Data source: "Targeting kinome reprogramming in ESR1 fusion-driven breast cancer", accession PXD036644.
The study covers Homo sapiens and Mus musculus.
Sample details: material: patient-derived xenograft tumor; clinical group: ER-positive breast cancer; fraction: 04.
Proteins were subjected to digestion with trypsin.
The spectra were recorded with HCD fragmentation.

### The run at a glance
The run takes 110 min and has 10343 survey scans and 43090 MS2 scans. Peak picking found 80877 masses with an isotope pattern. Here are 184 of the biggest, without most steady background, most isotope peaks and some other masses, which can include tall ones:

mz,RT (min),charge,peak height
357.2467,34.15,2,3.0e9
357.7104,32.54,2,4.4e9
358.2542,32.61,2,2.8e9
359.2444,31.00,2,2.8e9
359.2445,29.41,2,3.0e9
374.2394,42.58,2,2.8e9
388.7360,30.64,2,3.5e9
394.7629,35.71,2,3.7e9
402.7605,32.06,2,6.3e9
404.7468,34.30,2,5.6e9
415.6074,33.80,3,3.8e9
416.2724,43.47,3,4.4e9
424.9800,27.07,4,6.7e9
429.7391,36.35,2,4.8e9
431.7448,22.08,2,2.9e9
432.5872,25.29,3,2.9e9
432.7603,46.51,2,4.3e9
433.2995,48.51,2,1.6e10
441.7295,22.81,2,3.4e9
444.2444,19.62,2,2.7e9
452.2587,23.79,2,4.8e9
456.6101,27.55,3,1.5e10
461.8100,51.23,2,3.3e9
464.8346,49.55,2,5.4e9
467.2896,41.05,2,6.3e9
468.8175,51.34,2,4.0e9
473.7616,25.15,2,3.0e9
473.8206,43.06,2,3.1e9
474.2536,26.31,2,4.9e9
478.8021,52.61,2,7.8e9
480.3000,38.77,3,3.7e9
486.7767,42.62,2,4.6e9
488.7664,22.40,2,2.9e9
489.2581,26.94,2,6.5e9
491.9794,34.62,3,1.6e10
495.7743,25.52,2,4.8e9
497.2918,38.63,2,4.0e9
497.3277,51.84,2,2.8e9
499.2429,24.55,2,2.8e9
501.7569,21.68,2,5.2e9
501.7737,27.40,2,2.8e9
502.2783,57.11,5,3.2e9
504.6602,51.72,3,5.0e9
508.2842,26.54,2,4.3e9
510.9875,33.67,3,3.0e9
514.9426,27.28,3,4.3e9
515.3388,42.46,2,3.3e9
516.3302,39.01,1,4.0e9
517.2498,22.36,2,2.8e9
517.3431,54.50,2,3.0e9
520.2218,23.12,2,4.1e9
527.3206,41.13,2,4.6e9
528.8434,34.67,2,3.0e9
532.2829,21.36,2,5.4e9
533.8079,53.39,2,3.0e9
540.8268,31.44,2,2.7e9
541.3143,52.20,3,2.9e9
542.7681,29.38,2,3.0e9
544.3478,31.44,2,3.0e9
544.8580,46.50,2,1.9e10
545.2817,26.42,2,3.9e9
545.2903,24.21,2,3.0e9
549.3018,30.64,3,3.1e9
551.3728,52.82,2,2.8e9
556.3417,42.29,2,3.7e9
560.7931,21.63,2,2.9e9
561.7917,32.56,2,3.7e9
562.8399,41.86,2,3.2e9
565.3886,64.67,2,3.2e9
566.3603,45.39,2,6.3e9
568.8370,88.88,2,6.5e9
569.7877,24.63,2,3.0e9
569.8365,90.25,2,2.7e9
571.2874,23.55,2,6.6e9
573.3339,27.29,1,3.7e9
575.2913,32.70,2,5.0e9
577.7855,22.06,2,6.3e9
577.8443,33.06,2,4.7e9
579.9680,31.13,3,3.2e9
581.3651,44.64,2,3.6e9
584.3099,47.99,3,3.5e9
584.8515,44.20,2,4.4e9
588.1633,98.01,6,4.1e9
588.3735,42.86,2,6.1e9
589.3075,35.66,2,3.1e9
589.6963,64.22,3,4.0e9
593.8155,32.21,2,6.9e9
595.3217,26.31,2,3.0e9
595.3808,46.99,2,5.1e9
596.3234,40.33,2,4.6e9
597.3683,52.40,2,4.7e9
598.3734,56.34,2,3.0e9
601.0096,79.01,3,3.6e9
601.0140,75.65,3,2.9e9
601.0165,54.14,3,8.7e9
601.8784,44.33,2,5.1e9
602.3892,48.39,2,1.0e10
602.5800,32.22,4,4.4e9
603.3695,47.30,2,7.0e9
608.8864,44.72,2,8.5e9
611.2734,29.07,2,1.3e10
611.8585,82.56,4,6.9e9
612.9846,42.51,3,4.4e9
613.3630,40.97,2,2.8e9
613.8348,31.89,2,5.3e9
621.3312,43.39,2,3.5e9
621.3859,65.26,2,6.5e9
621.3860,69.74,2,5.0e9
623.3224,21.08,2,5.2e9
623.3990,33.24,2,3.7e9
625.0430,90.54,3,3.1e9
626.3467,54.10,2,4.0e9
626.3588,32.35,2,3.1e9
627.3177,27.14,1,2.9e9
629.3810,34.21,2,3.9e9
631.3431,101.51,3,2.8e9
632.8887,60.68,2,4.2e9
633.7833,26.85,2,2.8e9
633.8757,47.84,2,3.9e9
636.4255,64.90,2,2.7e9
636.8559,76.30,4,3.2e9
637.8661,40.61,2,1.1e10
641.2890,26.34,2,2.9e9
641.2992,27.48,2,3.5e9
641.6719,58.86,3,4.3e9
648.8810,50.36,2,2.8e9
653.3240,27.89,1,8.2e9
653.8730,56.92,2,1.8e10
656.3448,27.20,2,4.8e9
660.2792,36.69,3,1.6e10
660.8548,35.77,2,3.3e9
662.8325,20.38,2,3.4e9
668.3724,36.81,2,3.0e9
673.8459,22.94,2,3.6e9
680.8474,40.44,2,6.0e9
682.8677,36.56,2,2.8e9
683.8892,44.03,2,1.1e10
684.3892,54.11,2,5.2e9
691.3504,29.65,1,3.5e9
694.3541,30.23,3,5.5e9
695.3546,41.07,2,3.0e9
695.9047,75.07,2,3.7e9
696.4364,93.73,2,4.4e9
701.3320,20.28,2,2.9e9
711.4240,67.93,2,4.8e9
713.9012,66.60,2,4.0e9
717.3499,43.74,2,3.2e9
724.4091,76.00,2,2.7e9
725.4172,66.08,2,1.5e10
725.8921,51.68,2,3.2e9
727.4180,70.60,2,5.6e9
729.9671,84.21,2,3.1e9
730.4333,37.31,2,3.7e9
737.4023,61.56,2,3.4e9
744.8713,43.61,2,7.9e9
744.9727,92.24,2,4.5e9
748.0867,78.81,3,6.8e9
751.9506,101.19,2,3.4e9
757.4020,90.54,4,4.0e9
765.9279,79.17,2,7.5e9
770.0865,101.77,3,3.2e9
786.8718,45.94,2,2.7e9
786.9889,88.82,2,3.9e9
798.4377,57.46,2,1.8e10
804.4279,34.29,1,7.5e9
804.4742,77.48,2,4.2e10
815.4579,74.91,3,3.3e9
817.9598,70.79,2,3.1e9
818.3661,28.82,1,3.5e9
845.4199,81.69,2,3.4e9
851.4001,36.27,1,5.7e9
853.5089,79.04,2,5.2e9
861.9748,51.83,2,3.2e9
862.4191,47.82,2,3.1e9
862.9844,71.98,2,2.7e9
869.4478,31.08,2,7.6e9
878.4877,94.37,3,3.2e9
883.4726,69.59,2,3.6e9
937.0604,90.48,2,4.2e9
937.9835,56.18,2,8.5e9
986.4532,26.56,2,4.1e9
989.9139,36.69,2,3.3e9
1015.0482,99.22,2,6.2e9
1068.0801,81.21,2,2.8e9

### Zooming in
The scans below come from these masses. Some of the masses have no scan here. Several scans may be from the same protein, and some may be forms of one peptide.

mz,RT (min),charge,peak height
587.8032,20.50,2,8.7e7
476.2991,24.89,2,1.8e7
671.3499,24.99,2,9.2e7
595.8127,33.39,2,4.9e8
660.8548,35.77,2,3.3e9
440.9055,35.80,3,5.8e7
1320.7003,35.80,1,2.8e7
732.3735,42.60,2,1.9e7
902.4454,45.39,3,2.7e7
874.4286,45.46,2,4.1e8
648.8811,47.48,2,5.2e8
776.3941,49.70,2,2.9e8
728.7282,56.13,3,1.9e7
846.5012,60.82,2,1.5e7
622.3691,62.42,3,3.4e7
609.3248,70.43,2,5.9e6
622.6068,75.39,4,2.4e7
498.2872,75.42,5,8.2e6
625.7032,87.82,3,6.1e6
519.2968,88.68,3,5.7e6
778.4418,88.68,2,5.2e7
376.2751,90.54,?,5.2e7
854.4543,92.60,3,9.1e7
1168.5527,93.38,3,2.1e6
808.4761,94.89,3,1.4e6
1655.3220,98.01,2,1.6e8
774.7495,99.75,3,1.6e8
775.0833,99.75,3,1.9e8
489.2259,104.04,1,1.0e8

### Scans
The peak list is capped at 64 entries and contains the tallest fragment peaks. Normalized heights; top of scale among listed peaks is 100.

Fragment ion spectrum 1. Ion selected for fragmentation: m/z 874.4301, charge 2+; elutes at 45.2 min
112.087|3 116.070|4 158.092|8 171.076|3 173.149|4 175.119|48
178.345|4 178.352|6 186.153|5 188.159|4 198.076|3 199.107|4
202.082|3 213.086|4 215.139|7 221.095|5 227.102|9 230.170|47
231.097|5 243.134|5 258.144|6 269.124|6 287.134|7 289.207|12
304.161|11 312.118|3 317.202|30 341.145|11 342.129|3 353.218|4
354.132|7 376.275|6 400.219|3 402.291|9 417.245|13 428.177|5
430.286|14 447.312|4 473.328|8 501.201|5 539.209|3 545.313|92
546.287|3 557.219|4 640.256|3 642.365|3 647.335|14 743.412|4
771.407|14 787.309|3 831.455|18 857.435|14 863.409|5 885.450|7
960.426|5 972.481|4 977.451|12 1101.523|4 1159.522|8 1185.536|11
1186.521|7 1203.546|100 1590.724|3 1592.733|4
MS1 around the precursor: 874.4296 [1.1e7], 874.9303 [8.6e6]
Sequences that fit:
1. [TMT6plex]-SLDPENSETELER (0.99)
Protein: Shootin-1 (SHTN1, A0MZ66, Homo sapiens)
Peak labels: {"175.12": "y1+", "304.16": "y2+", "417.25": "y3+", "546.29": "y4+", "647.34": "y5+", "863.41": "y7+", "977.45": "y8+", "1203.55": "y10+", "317.20": "b1+", "430.29": "b2+", "545.31": "b3+", "642.37": "b4+", "771.41": "b5+", "885.45": "b6+", "972.48": "b7+", "1101.52": "b8+", "158.09": "y1-NH3+", "287.13": "y2-NH3+", "400.22": "y3-NH3+", "960.43": "y8-NH3+", "1186.52": "y10-NH3+", "1185.54": "b9-NH3+", "289.21": "a1+", "402.29": "a2+", "743.41": "a5+", "199.11": "PE-CO internal", "202.08": "NS internal", "213.09": "DP internal", "215.14": "EL-CO internal", "227.10": "PE internal", "231.10": "ET internal", "243.13": "EL internal", "341.15": "PEN internal", "342.13": "DPE internal", "428.18": "PENS internal", "557.22": "PENSE internal", "112.09": "immonium R-NH3", "230.17": "intact tag"}

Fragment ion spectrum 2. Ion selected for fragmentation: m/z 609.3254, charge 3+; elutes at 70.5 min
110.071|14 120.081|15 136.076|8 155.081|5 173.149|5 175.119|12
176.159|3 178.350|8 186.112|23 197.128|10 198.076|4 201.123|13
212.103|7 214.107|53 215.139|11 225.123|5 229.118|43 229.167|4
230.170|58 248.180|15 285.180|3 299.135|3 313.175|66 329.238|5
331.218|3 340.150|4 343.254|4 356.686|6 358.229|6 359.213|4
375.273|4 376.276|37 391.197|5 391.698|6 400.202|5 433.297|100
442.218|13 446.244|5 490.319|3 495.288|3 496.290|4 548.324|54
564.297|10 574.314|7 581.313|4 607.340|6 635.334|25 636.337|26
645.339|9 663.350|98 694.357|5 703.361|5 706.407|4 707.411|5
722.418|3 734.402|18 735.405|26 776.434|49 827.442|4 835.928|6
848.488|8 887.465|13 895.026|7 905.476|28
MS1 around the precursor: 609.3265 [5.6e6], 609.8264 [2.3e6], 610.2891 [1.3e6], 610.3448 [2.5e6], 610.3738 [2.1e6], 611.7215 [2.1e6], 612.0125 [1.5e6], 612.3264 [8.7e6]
Sequences that fit: none found

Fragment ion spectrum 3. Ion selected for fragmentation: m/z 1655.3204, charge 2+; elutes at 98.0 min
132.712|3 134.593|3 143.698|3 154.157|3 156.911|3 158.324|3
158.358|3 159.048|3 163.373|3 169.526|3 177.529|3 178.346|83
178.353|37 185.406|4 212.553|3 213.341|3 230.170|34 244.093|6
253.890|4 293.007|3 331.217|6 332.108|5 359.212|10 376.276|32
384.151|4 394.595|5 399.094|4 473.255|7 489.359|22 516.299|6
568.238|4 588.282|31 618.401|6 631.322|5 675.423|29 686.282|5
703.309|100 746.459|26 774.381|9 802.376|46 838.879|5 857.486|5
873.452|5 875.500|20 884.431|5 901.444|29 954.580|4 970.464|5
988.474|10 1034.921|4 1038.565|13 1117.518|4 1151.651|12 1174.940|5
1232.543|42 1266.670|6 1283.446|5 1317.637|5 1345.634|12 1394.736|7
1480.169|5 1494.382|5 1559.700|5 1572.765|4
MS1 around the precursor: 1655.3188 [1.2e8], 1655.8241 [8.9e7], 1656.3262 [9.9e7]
Sequences that fit:
1. [TMT6plex]-ENDDVVSEDLVQQDVQDLYEAGELK[TMT6plex] at M+1 (0.98)
Protein: Annexin A6 (Anxa6, P14824, Mus musculus)
Peak labels: {"376.28": "y1+", "489.36": "y2+", "618.40": "y3+", "675.42": "y4+", "746.46": "y5+", "875.50": "y6+", "1038.57": "y7+", "1151.65": "y8+", "1266.67": "y9+", "1394.74": "y10+", "359.21": "b1+", "473.26": "b2+", "588.28": "b3+", "703.31": "b4+", "802.38": "b5+", "901.44": "b6+", "988.47": "b7+", "1117.52": "b8+", "1232.54": "b9+", "1345.63": "b10+", "1572.77": "b12+", "857.49": "y6-H2O+", "686.28": "b4-NH3+", "970.46": "b7-H2O+", "331.22": "a1+", "774.38": "a5+", "873.45": "a6+", "1317.64": "a10+", "244.09": "QD internal", "332.11": "SED internal", "230.17": "intact tag"}

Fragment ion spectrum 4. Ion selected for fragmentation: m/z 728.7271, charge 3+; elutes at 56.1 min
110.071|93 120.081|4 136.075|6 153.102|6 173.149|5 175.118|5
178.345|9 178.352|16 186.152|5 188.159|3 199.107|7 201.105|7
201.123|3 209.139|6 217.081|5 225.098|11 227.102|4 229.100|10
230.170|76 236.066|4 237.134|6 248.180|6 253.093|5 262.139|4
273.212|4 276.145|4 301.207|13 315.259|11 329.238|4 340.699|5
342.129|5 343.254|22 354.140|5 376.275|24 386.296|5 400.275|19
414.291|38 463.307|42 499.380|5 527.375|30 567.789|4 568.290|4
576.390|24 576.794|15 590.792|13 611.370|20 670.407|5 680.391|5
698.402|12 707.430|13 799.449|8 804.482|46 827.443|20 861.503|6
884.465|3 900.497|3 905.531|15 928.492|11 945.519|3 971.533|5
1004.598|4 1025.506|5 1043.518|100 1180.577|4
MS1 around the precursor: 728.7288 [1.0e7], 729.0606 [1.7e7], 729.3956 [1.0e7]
Sequences that fit:
1. [TMT6plex]-LGPNSETDHVTPMISK[TMT6plex] (0.99)
Protein: Triple functional domain protein (TRIO, O75962, Homo sapiens)
Peak labels: {"376.28": "y1+", "463.31": "y2+", "576.39": "y3+", "707.43": "y4+", "804.48": "y5+", "905.53": "y6+", "1004.60": "y7+", "343.25": "b1+", "400.28": "b2+", "611.37": "b4+", "698.40": "b5+", "827.44": "b6+", "928.49": "b7+", "1043.52": "b8+", "1180.58": "b9+", "590.79": "b9++", "680.39": "b5-H2O+", "1025.51": "b8-H2O+", "315.26": "a1+", "670.41": "a5+", "799.45": "a6+", "900.50": "a7+", "199.11": "TP internal", "201.11": "PM-CO internal", "201.12": "VT internal", "209.14": "HV-CO internal", "217.08": "SE internal", "225.10": "DH-CO internal", "229.10": "PM internal", "237.13": "HV internal", "253.09": "DH internal", "354.14": "TDH internal", "110.07": "immonium H", "230.17": "intact tag"}

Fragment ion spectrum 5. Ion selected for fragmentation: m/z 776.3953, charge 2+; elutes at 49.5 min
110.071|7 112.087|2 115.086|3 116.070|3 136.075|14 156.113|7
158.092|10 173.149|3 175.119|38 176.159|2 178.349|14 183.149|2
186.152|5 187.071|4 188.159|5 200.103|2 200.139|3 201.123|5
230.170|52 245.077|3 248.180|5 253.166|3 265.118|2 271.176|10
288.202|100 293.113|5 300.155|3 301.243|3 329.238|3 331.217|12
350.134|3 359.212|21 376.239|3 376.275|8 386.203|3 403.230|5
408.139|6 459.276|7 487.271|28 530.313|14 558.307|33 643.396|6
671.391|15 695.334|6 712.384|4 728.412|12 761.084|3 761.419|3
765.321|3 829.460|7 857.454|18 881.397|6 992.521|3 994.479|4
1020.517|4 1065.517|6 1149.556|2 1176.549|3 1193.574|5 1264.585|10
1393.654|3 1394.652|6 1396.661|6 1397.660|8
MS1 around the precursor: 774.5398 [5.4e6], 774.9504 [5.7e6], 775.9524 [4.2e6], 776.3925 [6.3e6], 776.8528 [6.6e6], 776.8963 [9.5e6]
Sequences that fit:
1. [TMT6plex]-EQAIGEYEDLR (0.99)
Protein: Shootin-1 (SHTN1, A0MZ66, Homo sapiens)
Peak labels: {"175.12": "y1+", "288.20": "y2+", "403.23": "y3+", "695.33": "y5+", "881.40": "y7+", "994.48": "y8+", "1065.52": "y9+", "1193.57": "y10+", "359.21": "b1+", "487.27": "b2+", "558.31": "b3+", "671.39": "b4+", "728.41": "b5+", "857.45": "b6+", "1020.52": "b7+", "1149.56": "b8+", "1264.59": "b9+", "158.09": "y1-NH3+", "271.18": "y2-NH3+", "386.20": "y3-NH3+", "1176.55": "y10-NH3+", "331.22": "a1+", "459.28": "a2+", "530.31": "a3+", "643.40": "a4+", "829.46": "a6+", "992.52": "a7+", "187.07": "GE internal", "200.10": "QA internal", "245.08": "ED internal", "265.12": "EY-CO internal", "293.11": "EY internal", "300.16": "IGE internal", "350.13": "GEY internal", "408.14": "YED internal", "112.09": "immonium R-NH3", "136.08": "immonium Y", "230.17": "intact tag"}

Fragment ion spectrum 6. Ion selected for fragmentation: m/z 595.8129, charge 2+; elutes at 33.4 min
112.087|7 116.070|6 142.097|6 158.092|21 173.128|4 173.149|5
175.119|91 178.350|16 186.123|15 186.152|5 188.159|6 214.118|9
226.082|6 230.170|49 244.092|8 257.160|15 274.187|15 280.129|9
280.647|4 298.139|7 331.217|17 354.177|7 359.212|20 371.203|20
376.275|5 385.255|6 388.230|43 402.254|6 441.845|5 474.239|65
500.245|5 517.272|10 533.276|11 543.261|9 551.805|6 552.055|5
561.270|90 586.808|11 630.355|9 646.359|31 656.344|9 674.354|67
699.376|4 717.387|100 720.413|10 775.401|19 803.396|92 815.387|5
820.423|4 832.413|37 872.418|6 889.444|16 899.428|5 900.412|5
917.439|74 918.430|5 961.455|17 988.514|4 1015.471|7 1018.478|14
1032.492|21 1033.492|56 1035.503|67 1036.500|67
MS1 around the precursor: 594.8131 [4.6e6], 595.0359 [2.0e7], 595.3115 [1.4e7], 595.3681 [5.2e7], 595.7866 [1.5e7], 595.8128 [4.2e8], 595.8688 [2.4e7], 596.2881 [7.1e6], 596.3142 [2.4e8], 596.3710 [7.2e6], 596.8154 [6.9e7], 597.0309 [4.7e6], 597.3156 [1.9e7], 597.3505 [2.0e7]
Sequences that fit:
1. [TMT6plex]-EDSIENVR (0.99)
Protein: Shootin-1 (SHTN1, A0MZ66, Homo sapiens)
Peak labels: {"175.12": "y1+", "274.19": "y2+", "388.23": "y3+", "517.27": "y4+", "630.36": "y5+", "717.39": "y6+", "832.41": "y7+", "359.21": "b1+", "474.24": "b2+", "561.27": "b3+", "674.35": "b4+", "803.40": "b5+", "917.44": "b6+", "158.09": "y1-NH3+", "257.16": "y2-NH3+", "371.20": "y3-NH3+", "500.25": "y4-NH3+", "699.38": "y6-H2O+", "815.39": "y7-NH3+", "543.26": "b3-H2O+", "656.34": "b4-H2O+", "899.43": "b6-H2O+", "900.41": "b6-NH3+", "331.22": "a1+", "533.28": "a3+", "646.36": "a4+", "775.40": "a5+", "889.44": "a6+", "586.81": "precursor-H2O++", "186.12": "NV-CO internal", "214.12": "NV internal", "226.08": "EN-H2O internal", "244.09": "EN internal", "112.09": "immonium R-NH3", "230.17": "intact tag"}

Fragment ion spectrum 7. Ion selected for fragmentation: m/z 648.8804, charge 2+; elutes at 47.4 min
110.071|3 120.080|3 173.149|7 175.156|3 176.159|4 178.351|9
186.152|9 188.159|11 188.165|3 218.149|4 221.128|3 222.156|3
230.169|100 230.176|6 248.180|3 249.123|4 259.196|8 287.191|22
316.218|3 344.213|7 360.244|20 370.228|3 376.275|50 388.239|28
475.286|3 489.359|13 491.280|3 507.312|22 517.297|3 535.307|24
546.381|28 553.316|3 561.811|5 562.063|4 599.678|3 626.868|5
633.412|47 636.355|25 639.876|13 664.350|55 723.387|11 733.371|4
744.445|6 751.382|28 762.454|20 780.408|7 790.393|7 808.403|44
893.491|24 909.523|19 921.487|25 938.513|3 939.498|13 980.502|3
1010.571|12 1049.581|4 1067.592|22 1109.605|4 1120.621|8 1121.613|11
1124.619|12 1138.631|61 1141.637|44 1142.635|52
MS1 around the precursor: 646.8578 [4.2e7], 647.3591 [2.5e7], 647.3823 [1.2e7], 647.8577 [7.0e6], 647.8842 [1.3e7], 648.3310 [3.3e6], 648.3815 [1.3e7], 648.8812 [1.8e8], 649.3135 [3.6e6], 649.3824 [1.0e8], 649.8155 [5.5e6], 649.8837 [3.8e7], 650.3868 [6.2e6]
Sequences that fit:
1. [TMT6plex]-GTFESGLK[TMT6plex] (0.99)
Protein: Succinate--CoA ligase [ADP-forming] subunit beta, mitochondrial (SUCLA2, Q9P2R7, Homo sapiens)
Peak labels: {"376.28": "y1+", "489.36": "y2+", "546.38": "y3+", "633.41": "y4+", "762.45": "y5+", "909.52": "y6+", "1010.57": "y7+", "287.19": "b1+", "388.24": "b2+", "535.31": "b3+", "664.35": "b4+", "751.38": "b5+", "808.40": "b6+", "921.49": "b7+", "744.45": "y5-H2O+", "370.23": "b2-H2O+", "517.30": "b3-H2O+", "733.37": "b5-H2O+", "790.39": "b6-H2O+", "259.20": "a1+", "360.24": "a2+", "507.31": "a3+", "636.36": "a4+", "723.39": "a5+", "780.41": "a6+", "893.49": "a7+", "639.88": "precursor-H2O++", "221.13": "TF-CO internal", "249.12": "TF internal", "120.08": "immonium F", "230.17": "intact tag"}

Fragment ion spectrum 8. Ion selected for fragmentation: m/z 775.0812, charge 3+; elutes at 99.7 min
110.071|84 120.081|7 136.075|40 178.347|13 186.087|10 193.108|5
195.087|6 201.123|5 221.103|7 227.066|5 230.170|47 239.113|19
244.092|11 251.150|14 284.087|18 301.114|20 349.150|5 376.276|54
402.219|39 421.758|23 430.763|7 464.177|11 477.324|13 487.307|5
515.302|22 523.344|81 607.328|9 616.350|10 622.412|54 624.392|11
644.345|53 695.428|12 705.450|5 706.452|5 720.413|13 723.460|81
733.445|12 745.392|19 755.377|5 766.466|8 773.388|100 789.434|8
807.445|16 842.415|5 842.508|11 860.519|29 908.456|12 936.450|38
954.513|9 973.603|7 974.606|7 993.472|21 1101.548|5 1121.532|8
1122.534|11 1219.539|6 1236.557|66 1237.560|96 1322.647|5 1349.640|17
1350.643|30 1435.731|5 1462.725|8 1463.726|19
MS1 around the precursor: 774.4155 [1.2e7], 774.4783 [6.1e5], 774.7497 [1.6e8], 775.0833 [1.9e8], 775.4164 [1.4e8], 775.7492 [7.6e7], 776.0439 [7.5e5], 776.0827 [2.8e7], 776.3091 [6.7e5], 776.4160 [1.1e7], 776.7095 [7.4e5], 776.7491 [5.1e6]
Sequences that fit:
1. [TMT6plex]-GDLEEYGQDLLHTVFK[TMT6plex] at M+1 (0.90)
Protein: Nicotinamide phosphoribosyltransferase (NAMPT, P43490, Homo sapiens)
Peak labels: {"376.28": "y1+", "523.34": "y2+", "622.41": "y3+", "723.46": "y4+", "860.52": "y5+", "430.76": "y5++", "973.60": "y6+", "487.31": "y6++", "402.22": "b2+", "515.30": "b3+", "644.35": "b4+", "773.39": "b5+", "936.45": "b6+", "993.47": "b7+", "1121.53": "b8+", "1236.56": "b9+", "1349.64": "b10+", "1462.73": "b11+", "705.45": "y4-H2O+", "842.51": "y5-H2O+", "421.76": "y5-H2O++", "755.38": "b5-H2O+", "1219.54": "b9-NH3+", "616.35": "a4+", "745.39": "a5+", "908.46": "a6+", "186.09": "GQ internal", "201.12": "TV internal", "221.10": "HT-H2O internal", "239.11": "HT internal", "244.09": "QD internal", "251.15": "LH internal", "301.11": "GQD internal", "349.15": "YGQ internal", "464.18": "YGQD internal", "110.07": "immonium H", "120.08": "immonium F", "136.08": "immonium Y", "230.17": "intact tag", "706.45": "y4-H2O+ iso1", "974.61": "y6+ iso1", "1122.53": "b8+ iso1", "1237.56": "b9+ iso1", "1350.64": "b10+ iso1", "1463.73": "b11+ iso1"}

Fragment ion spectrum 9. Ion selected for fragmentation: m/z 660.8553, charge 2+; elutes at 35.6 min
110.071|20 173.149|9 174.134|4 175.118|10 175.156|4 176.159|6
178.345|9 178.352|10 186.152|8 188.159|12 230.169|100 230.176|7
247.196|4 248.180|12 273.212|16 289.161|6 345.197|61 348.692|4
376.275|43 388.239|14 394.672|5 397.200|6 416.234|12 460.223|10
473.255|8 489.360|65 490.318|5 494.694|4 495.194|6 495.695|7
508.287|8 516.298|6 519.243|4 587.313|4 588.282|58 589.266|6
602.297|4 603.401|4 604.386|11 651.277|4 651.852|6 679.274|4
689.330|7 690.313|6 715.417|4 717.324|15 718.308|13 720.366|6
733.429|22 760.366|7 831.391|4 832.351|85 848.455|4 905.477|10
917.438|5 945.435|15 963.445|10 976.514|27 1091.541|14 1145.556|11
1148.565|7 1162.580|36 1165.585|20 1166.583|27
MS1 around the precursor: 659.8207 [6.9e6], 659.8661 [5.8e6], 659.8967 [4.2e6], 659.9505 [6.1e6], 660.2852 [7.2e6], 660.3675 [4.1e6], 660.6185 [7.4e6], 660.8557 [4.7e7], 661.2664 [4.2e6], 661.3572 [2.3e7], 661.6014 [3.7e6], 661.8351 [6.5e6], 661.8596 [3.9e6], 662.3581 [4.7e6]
Sequences that fit:
1. [TMT6plex]-DAGDEDLK[TMT6plex] (0.99)
Protein: DnaJ homolog subfamily B member 14 (DNAJB14, Q8TBM8, Homo sapiens)
Peak labels: {"376.28": "y1+", "489.36": "y2+", "604.39": "y3+", "733.43": "y4+", "848.46": "y5+", "905.48": "y6+", "976.51": "y7+", "345.20": "b1+", "416.23": "b2+", "473.26": "b3+", "588.28": "b4+", "717.32": "b5+", "832.35": "b6+", "945.44": "b7+", "715.42": "y4-H2O+", "388.24": "a2+", "689.33": "a5+", "917.44": "a7+", "651.85": "precursor-H2O++", "230.17": "intact tag"}

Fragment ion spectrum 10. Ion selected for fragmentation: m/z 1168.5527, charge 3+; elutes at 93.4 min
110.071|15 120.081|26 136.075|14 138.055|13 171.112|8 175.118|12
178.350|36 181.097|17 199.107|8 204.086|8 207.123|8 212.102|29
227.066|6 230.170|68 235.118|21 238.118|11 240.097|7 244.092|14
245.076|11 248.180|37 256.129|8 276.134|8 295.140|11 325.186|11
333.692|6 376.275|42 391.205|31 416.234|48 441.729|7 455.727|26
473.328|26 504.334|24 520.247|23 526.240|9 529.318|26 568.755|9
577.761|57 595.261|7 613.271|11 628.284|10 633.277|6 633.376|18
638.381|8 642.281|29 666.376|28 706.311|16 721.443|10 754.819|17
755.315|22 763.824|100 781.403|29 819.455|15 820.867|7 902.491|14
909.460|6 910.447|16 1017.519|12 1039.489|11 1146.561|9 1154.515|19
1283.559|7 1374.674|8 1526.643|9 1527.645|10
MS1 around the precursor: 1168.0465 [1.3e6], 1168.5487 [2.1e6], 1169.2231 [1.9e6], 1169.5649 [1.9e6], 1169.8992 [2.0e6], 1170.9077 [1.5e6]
Sequences that fit:
1. [TMT6plex]-ADLHDEEDEQDILLAQDLEDM[Oxidation]WEQK[TMT6plex] at M+1 (0.90)
2. [TMT6plex]-ADLHDEEDEQDILLAQ[Deamidated]DLEDM[Oxidation]WEQK[TMT6plex] (0.10)
The 1 Da shift has two readings: isotope or deamidation.
Protein: Large ribosomal subunit protein mL46 (MRPL46, Q9H2W6, Homo sapiens)
Peak labels, taking the likeliest candidate: {"376.28": "y1+", "504.33": "y2+", "633.38": "y3+", "819.46": "y4+", "416.23": "b2+", "529.32": "b3+", "666.38": "b4+", "333.69": "b4++", "781.40": "b5+", "391.21": "b5++", "910.45": "b6+", "455.73": "b6++", "1039.49": "b7+", "520.25": "b7++", "1154.52": "b8+", "577.76": "b8++", "1283.56": "b9+", "642.28": "b9++", "706.31": "b10++", "1526.64": "b11+", "763.82": "b11++", "902.49": "y5-CH4SO+", "1017.52": "y6-CH4SO+", "1146.56": "y7-CH4SO+", "1374.67": "y9-CH4SO+", "568.76": "b8-H2O++", "633.28": "b9-H2O++", "754.82": "b11-H2O++", "755.32": "b11-NH3++", "638.38": "a4+", "227.07": "DE-H2O internal", "244.09": "QD internal", "245.08": "DE internal", "110.07": "immonium H", "230.17": "intact tag", "1527.65": "b11+ iso1"}

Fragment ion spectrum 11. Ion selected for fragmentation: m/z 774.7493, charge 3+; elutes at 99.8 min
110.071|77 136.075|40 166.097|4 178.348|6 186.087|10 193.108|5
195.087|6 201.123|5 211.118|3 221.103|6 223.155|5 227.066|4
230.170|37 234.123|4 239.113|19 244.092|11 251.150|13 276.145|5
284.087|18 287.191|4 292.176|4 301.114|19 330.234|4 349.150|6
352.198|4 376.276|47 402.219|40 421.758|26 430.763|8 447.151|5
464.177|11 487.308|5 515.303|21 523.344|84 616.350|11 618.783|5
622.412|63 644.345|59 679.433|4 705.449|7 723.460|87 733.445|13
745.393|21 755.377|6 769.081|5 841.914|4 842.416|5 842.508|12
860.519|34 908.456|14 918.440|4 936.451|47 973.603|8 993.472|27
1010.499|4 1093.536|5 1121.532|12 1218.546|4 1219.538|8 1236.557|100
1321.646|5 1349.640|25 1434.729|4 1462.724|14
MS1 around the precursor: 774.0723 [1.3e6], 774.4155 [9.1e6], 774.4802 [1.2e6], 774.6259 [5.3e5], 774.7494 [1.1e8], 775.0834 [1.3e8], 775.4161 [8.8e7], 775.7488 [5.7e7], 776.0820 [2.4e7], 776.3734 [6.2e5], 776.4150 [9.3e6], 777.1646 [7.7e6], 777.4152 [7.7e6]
Sequences that fit:
1. [TMT6plex]-GDLEEYGQDLLHTVFK[TMT6plex] (0.99)
Protein: Nicotinamide phosphoribosyltransferase (NAMPT, P43490, Homo sapiens)
Peak labels: {"376.28": "y1+", "523.34": "y2+", "622.41": "y3+", "723.46": "y4+", "860.52": "y5+", "430.76": "y5++", "973.60": "y6+", "487.31": "y6++", "287.19": "b1+", "402.22": "b2+", "515.30": "b3+", "644.35": "b4+", "936.45": "b6+", "993.47": "b7+", "1121.53": "b8+", "1236.56": "b9+", "1349.64": "b10+", "1462.72": "b11+", "705.45": "y4-H2O+", "842.51": "y5-H2O+", "421.76": "y5-H2O++", "755.38": "b5-H2O+", "918.44": "b6-H2O+", "1218.55": "b9-H2O+", "1219.54": "b9-NH3+", "841.91": "b13-H2O++", "616.35": "a4+", "908.46": "a6+", "1093.54": "a8+", "1321.65": "a10+", "1434.73": "a11+", "769.08": "precursor-NH3+++", "186.09": "GQ internal", "201.12": "TV internal", "211.12": "HT-CO internal", "221.10": "HT-H2O internal", "223.16": "LH-CO internal", "239.11": "HT internal", "244.09": "QD internal", "251.15": "LH internal", "301.11": "GQD internal", "349.15": "YGQ internal", "352.20": "LHT internal", "464.18": "YGQD internal", "110.07": "immonium H", "136.08": "immonium Y", "230.17": "intact tag", "842.42": "b13-H2O++ iso1"}

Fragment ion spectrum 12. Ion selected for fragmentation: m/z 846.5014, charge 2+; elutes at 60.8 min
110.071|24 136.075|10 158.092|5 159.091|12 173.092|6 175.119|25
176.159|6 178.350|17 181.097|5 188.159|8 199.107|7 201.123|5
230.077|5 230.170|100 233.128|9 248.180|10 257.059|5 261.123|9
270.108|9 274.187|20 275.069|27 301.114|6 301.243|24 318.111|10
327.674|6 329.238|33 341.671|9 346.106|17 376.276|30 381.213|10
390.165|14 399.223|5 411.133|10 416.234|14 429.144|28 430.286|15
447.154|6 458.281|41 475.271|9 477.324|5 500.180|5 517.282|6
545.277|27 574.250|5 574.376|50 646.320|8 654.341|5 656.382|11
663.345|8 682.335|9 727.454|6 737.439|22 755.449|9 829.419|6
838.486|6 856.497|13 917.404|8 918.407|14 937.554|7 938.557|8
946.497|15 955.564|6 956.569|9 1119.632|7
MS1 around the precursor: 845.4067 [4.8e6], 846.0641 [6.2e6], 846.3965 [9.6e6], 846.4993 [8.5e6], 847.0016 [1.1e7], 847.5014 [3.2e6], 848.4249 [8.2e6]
Sequences that fit:
1. [TMT6plex]-VEPTVTVYPTK[TMT6plex] (0.99)
Protein: H-2 class II histocompatibility antigen, I-A beta chain (H2-Eb1, P18468, Mus musculus) (or a close relative)
Peak labels: {"376.28": "y1+", "477.32": "y2+", "574.38": "y3+", "737.44": "y4+", "937.55": "y6+", "329.24": "b1+", "458.28": "b2+", "656.38": "b4+", "755.45": "b5+", "856.50": "b6+", "955.56": "b7+", "838.49": "b6-H2O+", "301.24": "a1+", "430.29": "a2+", "727.45": "a5+", "399.22": "PTVT internal", "136.08": "immonium Y", "230.17": "intact tag", "938.56": "y6+ iso1"}

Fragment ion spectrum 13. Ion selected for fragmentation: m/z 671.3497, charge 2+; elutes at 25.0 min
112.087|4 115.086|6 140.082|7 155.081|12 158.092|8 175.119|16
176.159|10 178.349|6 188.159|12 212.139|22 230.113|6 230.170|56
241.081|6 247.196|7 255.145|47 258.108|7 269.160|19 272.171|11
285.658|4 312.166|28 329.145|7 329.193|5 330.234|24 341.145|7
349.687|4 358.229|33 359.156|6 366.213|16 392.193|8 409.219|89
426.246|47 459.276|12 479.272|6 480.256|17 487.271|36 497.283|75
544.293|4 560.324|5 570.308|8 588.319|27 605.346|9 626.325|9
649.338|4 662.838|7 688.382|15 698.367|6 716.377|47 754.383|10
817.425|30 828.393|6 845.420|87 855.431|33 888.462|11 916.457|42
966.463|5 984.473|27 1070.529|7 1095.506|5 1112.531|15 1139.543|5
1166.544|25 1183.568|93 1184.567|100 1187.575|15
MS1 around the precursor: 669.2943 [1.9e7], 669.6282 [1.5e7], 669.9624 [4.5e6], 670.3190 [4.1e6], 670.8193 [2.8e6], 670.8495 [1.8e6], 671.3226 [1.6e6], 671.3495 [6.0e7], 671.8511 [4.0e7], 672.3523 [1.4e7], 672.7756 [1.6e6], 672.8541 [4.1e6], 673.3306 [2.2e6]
Sequences that fit:
1. [TMT6plex]-QETQEAPGPR (0.99)
Protein: Cell growth regulator with EF hand domain protein 1 (CGREF1, Q99674, Homo sapiens)
Peak labels: {"175.12": "y1+", "272.17": "y2+", "329.19": "y3+", "426.25": "y4+", "497.28": "y5+", "626.33": "y6+", "754.38": "y7+", "855.43": "y8+", "984.47": "y9+", "358.23": "b1+", "487.27": "b2+", "588.32": "b3+", "716.38": "b4+", "845.42": "b5+", "916.46": "b6+", "1070.53": "b8+", "158.09": "y1-NH3+", "255.15": "y2-NH3+", "312.17": "y3-NH3+", "409.22": "y4-NH3+", "480.26": "y5-NH3+", "966.46": "y9-H2O+", "570.31": "b3-H2O+", "698.37": "b4-H2O+", "828.39": "b5-NH3+", "330.23": "a1+", "459.28": "a2+", "560.32": "a3+", "688.38": "a4+", "817.43": "a5+", "888.46": "a6+", "662.84": "precursor-NH3++", "155.08": "PG internal", "230.11": "TQ internal", "258.11": "QE internal", "329.15": "QEA internal", "341.15": "ETQ-H2O internal", "359.16": "ETQ internal", "112.09": "immonium R-NH3", "230.17": "intact tag"}

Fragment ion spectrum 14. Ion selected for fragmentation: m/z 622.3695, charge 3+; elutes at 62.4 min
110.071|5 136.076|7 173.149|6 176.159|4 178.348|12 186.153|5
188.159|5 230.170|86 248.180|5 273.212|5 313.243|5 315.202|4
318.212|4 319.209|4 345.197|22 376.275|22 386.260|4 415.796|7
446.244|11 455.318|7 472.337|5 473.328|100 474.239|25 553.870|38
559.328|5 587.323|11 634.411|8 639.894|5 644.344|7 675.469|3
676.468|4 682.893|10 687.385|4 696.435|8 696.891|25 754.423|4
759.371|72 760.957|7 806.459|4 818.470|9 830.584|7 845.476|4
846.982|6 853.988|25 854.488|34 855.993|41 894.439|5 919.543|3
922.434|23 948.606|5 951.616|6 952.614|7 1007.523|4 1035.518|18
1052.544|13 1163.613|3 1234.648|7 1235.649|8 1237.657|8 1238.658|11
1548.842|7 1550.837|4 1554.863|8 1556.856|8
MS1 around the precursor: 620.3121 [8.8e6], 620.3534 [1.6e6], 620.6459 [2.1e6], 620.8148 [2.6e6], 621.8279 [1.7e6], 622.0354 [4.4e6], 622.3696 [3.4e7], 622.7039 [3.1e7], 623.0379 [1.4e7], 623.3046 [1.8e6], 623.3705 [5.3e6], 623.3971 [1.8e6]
Sequences that fit:
1. [TMT6plex]-DELGDYLK[TMT6plex]PK[TMT6plex] (0.99)
Protein: Large ribosomal subunit protein mL46 (MRPL46, Q9H2W6, Homo sapiens)
Peak labels: {"376.28": "y1+", "473.33": "y2+", "830.58": "y3+", "415.80": "y3++", "472.34": "y4++", "553.87": "y5++", "639.89": "y7++", "696.44": "y8++", "760.96": "y9++", "345.20": "b1+", "474.24": "b2+", "587.32": "b3+", "644.34": "b4+", "759.37": "b5+", "922.43": "b6+", "1035.52": "b7+", "696.89": "b8++", "455.32": "y2-H2O+", "446.24": "a2+", "559.33": "a3+", "894.44": "a6+", "1007.52": "a7+", "634.41": "YLK[TMT6plex] internal", "136.08": "immonium Y", "230.17": "intact tag"}

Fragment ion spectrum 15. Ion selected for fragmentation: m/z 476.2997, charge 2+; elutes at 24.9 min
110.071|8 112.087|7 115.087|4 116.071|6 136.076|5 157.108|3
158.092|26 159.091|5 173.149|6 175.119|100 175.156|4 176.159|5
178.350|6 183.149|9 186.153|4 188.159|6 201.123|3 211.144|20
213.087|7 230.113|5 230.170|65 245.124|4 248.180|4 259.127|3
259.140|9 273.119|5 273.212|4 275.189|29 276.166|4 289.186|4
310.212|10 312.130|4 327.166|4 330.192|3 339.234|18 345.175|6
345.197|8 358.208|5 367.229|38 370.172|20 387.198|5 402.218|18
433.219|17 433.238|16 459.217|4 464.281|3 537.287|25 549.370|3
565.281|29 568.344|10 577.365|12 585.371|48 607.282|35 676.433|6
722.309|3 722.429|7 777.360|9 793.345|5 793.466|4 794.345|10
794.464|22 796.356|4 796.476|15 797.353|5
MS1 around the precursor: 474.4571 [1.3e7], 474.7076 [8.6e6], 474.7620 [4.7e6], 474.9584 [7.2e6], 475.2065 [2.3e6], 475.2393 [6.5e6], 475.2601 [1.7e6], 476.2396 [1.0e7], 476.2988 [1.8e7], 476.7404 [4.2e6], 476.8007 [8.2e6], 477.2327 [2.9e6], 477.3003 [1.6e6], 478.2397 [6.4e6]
Sequences that fit: not identified

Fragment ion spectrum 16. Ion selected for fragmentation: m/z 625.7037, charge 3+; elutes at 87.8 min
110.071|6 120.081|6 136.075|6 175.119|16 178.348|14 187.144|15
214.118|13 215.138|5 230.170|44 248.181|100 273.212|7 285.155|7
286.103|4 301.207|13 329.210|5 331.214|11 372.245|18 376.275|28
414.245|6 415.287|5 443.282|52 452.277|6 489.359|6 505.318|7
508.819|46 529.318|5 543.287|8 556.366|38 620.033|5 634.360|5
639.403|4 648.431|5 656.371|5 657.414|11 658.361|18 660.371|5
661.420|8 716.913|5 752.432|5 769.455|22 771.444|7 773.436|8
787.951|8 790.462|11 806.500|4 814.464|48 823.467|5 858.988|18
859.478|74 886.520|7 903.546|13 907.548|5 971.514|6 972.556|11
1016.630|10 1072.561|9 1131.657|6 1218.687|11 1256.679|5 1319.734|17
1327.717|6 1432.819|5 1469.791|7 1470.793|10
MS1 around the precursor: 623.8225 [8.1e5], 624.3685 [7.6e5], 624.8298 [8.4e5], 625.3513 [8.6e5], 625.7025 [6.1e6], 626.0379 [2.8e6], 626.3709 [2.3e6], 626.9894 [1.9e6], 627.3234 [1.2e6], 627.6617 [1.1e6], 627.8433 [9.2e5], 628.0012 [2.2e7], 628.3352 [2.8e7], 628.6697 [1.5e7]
Sequences that fit:
1. [TMT6plex]-TVLNSEVLEQ[Deamidated]RK[TMT6plex] (0.98)
Protein: Shootin-1 (SHTN1, A0MZ66, Homo sapiens)
Peak labels: {"376.28": "y1+", "661.42": "y3+", "790.46": "y4+", "903.55": "y5+", "452.28": "y5++", "1131.66": "y7+", "1218.69": "y8+", "657.41": "b4+", "972.56": "b7+", "773.44": "y4-NH3+", "886.52": "y5-NH3+", "658.36": "y9-NH3++", "639.40": "b4-H2O+", "620.03": "precursor-NH3+++", "230.17": "intact tag"}

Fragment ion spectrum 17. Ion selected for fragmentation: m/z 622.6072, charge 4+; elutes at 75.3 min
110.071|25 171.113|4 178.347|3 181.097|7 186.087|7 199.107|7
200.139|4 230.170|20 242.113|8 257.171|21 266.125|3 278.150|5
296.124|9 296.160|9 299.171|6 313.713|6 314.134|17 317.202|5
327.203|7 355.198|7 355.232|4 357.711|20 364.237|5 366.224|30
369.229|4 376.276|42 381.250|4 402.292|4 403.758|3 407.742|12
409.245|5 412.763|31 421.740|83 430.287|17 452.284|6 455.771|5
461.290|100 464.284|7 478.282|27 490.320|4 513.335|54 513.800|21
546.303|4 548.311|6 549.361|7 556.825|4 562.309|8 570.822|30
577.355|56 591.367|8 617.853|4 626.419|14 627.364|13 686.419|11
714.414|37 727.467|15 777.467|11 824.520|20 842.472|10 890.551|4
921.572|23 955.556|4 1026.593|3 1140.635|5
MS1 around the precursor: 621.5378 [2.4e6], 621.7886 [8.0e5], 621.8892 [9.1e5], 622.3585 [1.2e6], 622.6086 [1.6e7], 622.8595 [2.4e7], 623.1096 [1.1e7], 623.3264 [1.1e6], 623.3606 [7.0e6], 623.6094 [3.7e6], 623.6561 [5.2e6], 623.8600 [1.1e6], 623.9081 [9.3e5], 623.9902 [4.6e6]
Sequences that fit:
1. [TMT6plex]-SIFHQLANLPTDPPTIHK[TMT6plex] (0.99)
Protein: Protein HID1 (HID1, Q8IV36, Homo sapiens)
Peak labels: {"376.28": "y1+", "513.34": "y2+", "257.17": "y2++", "626.42": "y3+", "313.71": "y3++", "727.47": "y4+", "364.24": "y4++", "824.52": "y5+", "412.76": "y5++", "921.57": "y6+", "461.29": "y6++", "617.85": "y9++", "317.20": "b1+", "430.29": "b2+", "577.36": "b3+", "714.41": "b4+", "357.71": "b4++", "842.47": "b5+", "421.74": "b5++", "955.56": "b6+", "478.28": "b6++", "1026.59": "b7+", "513.80": "b7++", "1140.64": "b8+", "570.82": "b8++", "627.36": "b9++", "355.23": "y4-H2O++", "403.76": "y5-H2O++", "452.28": "y6-H2O++", "562.31": "b8-NH3++", "402.29": "a2+", "549.36": "a3+", "686.42": "a4+", "171.11": "PT-CO internal", "181.10": "PT-H2O internal", "186.09": "AN internal", "199.11": "PT internal", "266.13": "HQ internal", "278.15": "PPT-H2O internal", "296.12": "PTD-H2O internal", "296.16": "PPT internal", "299.17": "LAN internal", "314.13": "PTD internal", "409.25": "PPTI internal", "546.30": "PPTIH internal", "110.07": "immonium H", "230.17": "intact tag"}

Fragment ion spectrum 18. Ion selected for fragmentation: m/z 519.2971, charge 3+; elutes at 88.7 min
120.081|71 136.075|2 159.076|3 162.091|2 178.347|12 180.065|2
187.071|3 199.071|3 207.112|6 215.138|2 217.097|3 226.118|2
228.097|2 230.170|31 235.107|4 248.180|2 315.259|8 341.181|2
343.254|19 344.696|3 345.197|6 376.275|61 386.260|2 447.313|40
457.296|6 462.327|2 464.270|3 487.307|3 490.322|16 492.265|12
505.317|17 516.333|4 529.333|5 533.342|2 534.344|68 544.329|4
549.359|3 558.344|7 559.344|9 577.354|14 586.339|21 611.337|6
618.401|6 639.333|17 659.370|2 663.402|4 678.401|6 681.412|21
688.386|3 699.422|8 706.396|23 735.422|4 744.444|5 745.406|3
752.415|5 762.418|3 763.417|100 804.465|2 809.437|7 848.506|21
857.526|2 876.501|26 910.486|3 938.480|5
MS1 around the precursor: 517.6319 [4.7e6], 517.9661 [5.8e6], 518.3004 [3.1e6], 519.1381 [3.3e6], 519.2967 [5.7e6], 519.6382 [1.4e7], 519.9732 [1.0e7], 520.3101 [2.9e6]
Sequences that fit:
1. [TMT6plex]-DFFLGELEK[TMT6plex] (0.99)
Protein: Triple functional domain protein (TRIO, O75962, Homo sapiens)
Peak labels: {"376.28": "y1+", "505.32": "y2+", "618.40": "y3+", "804.47": "y5+", "345.20": "b1+", "492.27": "b2+", "639.33": "b3+", "752.42": "b4+", "809.44": "b5+", "938.48": "b6+", "487.31": "y2-H2O+", "464.27": "a2+", "611.34": "a3+", "910.49": "a6+", "120.08": "immonium F", "230.17": "intact tag"}

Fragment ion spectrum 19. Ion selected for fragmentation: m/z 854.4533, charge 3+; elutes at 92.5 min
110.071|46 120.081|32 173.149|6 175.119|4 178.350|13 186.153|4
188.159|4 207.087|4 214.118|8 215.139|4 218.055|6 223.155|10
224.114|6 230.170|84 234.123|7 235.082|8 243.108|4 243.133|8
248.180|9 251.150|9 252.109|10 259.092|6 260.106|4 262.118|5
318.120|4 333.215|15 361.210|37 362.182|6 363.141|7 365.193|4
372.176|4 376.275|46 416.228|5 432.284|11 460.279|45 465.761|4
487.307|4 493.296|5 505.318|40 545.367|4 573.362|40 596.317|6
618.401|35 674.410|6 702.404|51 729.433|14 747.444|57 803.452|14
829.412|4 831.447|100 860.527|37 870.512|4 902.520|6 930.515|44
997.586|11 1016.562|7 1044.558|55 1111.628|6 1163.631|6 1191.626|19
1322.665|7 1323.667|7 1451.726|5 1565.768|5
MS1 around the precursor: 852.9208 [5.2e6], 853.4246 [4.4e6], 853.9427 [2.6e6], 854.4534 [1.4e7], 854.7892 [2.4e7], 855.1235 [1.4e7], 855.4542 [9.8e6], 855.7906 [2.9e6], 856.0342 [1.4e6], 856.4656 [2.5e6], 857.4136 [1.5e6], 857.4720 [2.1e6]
Sequences that fit:
1. [TMT6plex]-MVIEEVNFMQNHLEIEK[TMT6plex] (0.99)
Protein: Shootin-1 (SHTN1, A0MZ66, Homo sapiens)
Peak labels: {"376.28": "y1+", "505.32": "y2+", "618.40": "y3+", "747.44": "y4+", "860.53": "y5+", "997.59": "y6+", "1111.63": "y7+", "361.21": "b1+", "460.28": "b2+", "573.36": "b3+", "702.40": "b4+", "831.45": "b5+", "930.52": "b6+", "1044.56": "b7+", "1191.63": "b8+", "1322.67": "b9+", "487.31": "y2-H2O+", "729.43": "y4-H2O+", "333.22": "a1+", "432.28": "a2+", "545.37": "a3+", "674.41": "a4+", "803.45": "a5+", "902.52": "a6+", "1016.56": "a7+", "1163.63": "a8+", "214.12": "VN internal", "215.14": "IE-CO internal", "223.16": "HL-CO internal", "224.11": "NH-CO internal", "234.12": "NF-CO internal", "243.11": "QN internal", "243.13": "IE internal", "251.15": "HL internal", "252.11": "NH internal", "259.09": "EE internal", "260.11": "MQ internal", "262.12": "NF internal", "365.19": "NHL internal", "372.18": "IEE internal", "110.07": "immonium H", "120.08": "immonium F", "230.17": "intact tag", "1323.67": "b9+ iso1"}

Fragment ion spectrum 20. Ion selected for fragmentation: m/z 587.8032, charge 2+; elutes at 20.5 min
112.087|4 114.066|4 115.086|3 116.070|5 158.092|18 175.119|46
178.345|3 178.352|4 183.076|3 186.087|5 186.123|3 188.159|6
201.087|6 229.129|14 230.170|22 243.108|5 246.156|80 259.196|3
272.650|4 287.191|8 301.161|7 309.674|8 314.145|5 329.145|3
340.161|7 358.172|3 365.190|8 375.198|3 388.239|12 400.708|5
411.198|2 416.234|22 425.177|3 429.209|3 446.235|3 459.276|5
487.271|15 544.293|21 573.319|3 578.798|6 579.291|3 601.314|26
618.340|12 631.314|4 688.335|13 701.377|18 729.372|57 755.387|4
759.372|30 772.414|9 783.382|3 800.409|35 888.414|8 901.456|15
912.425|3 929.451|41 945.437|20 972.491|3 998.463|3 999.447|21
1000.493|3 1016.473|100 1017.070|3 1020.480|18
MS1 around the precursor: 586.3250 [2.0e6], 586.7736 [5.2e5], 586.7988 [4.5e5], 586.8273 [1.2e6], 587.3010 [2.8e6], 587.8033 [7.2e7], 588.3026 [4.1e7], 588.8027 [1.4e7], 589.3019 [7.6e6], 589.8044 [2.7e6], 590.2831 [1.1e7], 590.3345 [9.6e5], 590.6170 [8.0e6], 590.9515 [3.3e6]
Sequences that fit:
1. [TMT6plex]-GEAGGQAEAR (0.99)
Protein: Cell growth regulator with EF hand domain protein 1 (CGREF1, Q99674, Homo sapiens)
Peak labels: {"175.12": "y1+", "246.16": "y2+", "375.20": "y3+", "446.24": "y4+", "631.31": "y6+", "688.34": "y7+", "759.37": "y8+", "888.41": "y9+", "287.19": "b1+", "416.23": "b2+", "487.27": "b3+", "544.29": "b4+", "601.31": "b5+", "729.37": "b6+", "800.41": "b7+", "929.45": "b8+", "1000.49": "b9+", "158.09": "y1-NH3+", "229.13": "y2-NH3+", "358.17": "y3-NH3+", "429.21": "y4-NH3+", "783.38": "b7-NH3+", "912.43": "b8-NH3+", "259.20": "a1+", "388.24": "a2+", "459.28": "a3+", "573.32": "a5+", "701.38": "a6+", "772.41": "a7+", "901.46": "a8+", "972.49": "a9+", "578.80": "precursor-H2O++", "579.29": "precursor-NH3++", "183.08": "EA-H2O internal", "186.09": "GQ internal", "201.09": "EA internal", "243.11": "GGQ internal", "314.15": "AGGQ internal", "329.15": "QAE internal", "112.09": "immonium R-NH3", "230.17": "intact tag"}

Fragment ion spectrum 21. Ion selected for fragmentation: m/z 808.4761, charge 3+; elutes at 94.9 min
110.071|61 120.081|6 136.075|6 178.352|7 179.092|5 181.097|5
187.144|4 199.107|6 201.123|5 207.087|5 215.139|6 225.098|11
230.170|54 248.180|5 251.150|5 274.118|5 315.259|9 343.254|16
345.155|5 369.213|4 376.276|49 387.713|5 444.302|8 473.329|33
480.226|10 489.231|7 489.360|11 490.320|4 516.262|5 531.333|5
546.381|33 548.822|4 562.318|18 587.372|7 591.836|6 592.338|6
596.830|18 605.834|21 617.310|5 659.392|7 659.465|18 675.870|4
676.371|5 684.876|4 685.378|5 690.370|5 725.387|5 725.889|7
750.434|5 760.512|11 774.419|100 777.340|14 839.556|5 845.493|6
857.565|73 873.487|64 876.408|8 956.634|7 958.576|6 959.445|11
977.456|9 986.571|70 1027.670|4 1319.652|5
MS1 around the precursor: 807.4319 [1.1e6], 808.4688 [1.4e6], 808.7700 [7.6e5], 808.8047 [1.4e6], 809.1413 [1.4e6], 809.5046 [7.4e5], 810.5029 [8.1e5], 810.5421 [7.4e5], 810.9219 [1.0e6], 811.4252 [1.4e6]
Sequences that fit:
1. [TMT6plex]-ITSQDVLHSWAVPTLGLK[TMT6plex] (0.99)
Protein: Cytochrome c oxidase subunit 2 (MT-CO2, P00403, Homo sapiens)
Peak labels: {"376.28": "y1+", "489.36": "y2+", "546.38": "y3+", "659.47": "y4+", "760.51": "y5+", "857.57": "y6+", "956.63": "y7+", "1027.67": "y8+", "343.25": "b1+", "444.30": "b2+", "531.33": "b3+", "659.39": "b4+", "774.42": "b5+", "873.49": "b6+", "986.57": "b7+", "562.32": "b8++", "605.83": "b9++", "839.56": "y6-H2O+", "596.83": "b9-H2O++", "725.39": "b11-H2O++", "315.26": "a1+", "845.49": "a6+", "958.58": "a7+", "181.10": "PT-H2O internal", "187.14": "TL-CO internal", "199.11": "PT internal", "207.09": "HS-H2O internal", "215.14": "TL internal", "225.10": "HS internal", "251.15": "LH internal", "274.12": "SW internal", "345.16": "SWA internal", "369.21": "AVPT internal", "110.07": "immonium H", "230.17": "intact tag", "725.89": "b11-H2O++ iso1"}

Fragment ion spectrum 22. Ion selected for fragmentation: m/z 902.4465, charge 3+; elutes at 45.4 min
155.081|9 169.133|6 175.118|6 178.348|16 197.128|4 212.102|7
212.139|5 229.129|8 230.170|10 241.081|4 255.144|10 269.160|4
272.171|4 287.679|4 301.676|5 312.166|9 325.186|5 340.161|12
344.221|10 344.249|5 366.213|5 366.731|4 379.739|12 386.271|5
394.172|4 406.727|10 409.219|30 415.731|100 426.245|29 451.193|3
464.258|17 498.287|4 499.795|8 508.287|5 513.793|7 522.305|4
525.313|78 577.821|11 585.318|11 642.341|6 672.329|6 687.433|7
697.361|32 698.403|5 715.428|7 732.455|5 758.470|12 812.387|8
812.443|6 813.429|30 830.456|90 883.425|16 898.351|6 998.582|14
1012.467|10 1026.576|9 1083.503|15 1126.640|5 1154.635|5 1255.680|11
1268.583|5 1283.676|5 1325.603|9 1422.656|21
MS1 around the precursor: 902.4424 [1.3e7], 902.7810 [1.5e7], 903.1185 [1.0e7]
Sequences that fit:
1. [TMT6plex]-RESLDPVQEPGGQAEADGDVPGPR (0.99)
Protein: Cell growth regulator with EF hand domain protein 1 (CGREF1, Q99674, Homo sapiens)
Peak labels: {"175.12": "y1+", "272.17": "y2+", "426.25": "y4+", "525.31": "y5+", "697.36": "y7+", "812.39": "y8+", "883.43": "y9+", "1012.47": "y10+", "1083.50": "y11+", "1268.58": "y13+", "1325.60": "y14+", "1422.66": "y15+", "386.27": "b1+", "301.68": "b3++", "715.43": "b4+", "830.46": "b5+", "415.73": "b5++", "464.26": "b6++", "1026.58": "b7+", "513.79": "b7++", "1154.64": "b8+", "577.82": "b8++", "1283.68": "b9+", "642.34": "b9++", "255.14": "y2-NH3+", "312.17": "y3-NH3+", "409.22": "y4-NH3+", "508.29": "y5-NH3+", "498.29": "b2-NH3+", "585.32": "b3-NH3+", "698.40": "b4-NH3+", "812.44": "b5-H2O+", "813.43": "b5-NH3+", "406.73": "b5-H2O++", "687.43": "a4+", "998.58": "a7+", "1126.64": "a8+", "1255.68": "a9+", "155.08": "PG internal", "169.13": "PV-CO internal", "197.13": "PV internal", "212.10": "PGG internal", "325.19": "PVQ internal", "340.16": "PGGQ internal", "230.17": "intact tag"}

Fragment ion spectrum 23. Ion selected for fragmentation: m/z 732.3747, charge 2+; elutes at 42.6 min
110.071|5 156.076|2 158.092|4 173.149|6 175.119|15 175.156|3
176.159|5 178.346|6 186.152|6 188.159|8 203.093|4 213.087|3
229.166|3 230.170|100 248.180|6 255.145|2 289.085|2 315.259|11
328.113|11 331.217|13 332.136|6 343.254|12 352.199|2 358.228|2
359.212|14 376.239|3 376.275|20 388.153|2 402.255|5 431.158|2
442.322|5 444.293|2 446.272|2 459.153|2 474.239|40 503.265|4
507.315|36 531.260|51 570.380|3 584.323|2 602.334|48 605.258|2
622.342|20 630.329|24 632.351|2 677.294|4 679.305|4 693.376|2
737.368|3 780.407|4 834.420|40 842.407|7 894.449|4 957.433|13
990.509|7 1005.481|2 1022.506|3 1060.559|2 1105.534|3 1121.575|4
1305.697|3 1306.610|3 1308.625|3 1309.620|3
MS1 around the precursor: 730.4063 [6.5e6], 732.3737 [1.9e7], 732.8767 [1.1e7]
Sequences that fit:
1. [TMT6plex]-EDGVPDDMK[TMT6plex] (0.99)
Protein: Triple functional domain protein (TRIO, O75962, Homo sapiens)
Peak labels: {"376.28": "y1+", "507.32": "y2+", "622.34": "y3+", "737.37": "y4+", "834.42": "y5+", "990.51": "y7+", "1105.53": "y8+", "359.21": "b1+", "474.24": "b2+", "531.26": "b3+", "630.33": "b4+", "842.41": "b6+", "957.43": "b7+", "331.22": "a1+", "503.27": "a3+", "602.33": "a4+", "213.09": "PD internal", "328.11": "PDD internal", "459.15": "PDDM internal", "230.17": "intact tag"}

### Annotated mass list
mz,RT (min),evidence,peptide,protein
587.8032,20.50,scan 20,[TMT6plex]-GEAGGQAEAR,CGREF1
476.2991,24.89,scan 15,no label,-
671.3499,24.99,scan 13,[TMT6plex]-QETQEAPGPR,CGREF1
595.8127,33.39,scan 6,[TMT6plex]-EDSIENVR,SHTN1
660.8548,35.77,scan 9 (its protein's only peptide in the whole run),[TMT6plex]-DAGDEDLK[TMT6plex],DNAJB14 (rests on one peptide)
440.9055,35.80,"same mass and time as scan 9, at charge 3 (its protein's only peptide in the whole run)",[TMT6plex]-DAGDEDLK[TMT6plex],DNAJB14 (rests on one peptide)
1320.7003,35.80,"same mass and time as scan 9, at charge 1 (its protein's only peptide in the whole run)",[TMT6plex]-DAGDEDLK[TMT6plex],DNAJB14 (rests on one peptide)
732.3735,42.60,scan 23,[TMT6plex]-EDGVPDDMK[TMT6plex],TRIO
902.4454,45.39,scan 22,[TMT6plex]-RESLDPVQEPGGQAEADGDVPGPR,CGREF1
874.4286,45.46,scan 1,[TMT6plex]-SLDPENSETELER,SHTN1
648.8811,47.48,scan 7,[TMT6plex]-GTFESGLK[TMT6plex],SUCLA2
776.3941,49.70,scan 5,[TMT6plex]-EQAIGEYEDLR,SHTN1
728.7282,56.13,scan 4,[TMT6plex]-LGPNSETDHVTPMISK[TMT6plex],TRIO
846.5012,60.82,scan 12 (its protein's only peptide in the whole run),[TMT6plex]-VEPTVTVYPTK[TMT6plex],H2-Eb1 (or a close relative) (rests on one peptide)
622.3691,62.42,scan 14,[TMT6plex]-DELGDYLK[TMT6plex]PK[TMT6plex],MRPL46
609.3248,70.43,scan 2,no label,-
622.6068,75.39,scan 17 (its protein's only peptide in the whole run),[TMT6plex]-SIFHQLANLPTDPPTIHK[TMT6plex],HID1 (rests on one peptide)
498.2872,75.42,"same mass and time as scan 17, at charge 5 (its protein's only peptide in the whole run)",[TMT6plex]-SIFHQLANLPTDPPTIHK[TMT6plex],HID1 (rests on one peptide)
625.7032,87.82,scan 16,[TMT6plex]-TVLNSEVLEQ[Deamidated]RK[TMT6plex],SHTN1
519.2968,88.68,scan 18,[TMT6plex]-DFFLGELEK[TMT6plex],TRIO
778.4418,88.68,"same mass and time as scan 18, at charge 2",[TMT6plex]-DFFLGELEK[TMT6plex],TRIO
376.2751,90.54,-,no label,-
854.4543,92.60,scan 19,[TMT6plex]-MVIEEVNFMQNHLEIEK[TMT6plex],SHTN1
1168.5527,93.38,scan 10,[TMT6plex]-ADLHDEEDEQDILLAQDLEDM[Oxidation]WEQK[TMT6plex] at M+1,MRPL46
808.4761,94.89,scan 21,[TMT6plex]-ITSQDVLHSWAVPTLGLK[TMT6plex],MT-CO2
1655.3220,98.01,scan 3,[TMT6plex]-ENDDVVSEDLVQQDVQDLYEAGELK[TMT6plex] at M+1,Anxa6
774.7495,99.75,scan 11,[TMT6plex]-GDLEEYGQDLLHTVFK[TMT6plex],NAMPT
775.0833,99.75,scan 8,[TMT6plex]-GDLEEYGQDLLHTVFK[TMT6plex] at M+1,NAMPT
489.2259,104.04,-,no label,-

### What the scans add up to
- Scans 1, 5, 6, 16 and 19: 5 peptides of Shootin-1 (SHTN1, A0MZ66, Homo sapiens). These scans cover residues 18-28, 61-77, 187-198, 467-479 and 617-624 of its 631 residues.
- Scans 4, 18 and 23: 3 peptides of Triple functional domain protein (TRIO, O75962, Homo sapiens). These scans cover residues 1047-1062, 2001-2009 and 2028-2036 of its 3097 residues.
- Scans 10 and 14: 2 peptides of Large ribosomal subunit protein mL46 (MRPL46, Q9H2W6, Homo sapiens). These scans cover residues 103-127 and 258-267 of its 279 residues.
- Scans 13, 20 and 22: 3 peptides of Cell growth regulator with EF hand domain protein 1 (CGREF1, Q99674, Homo sapiens). These scans cover residues 179-188, 199-222 and 274-283 of its 318 residues.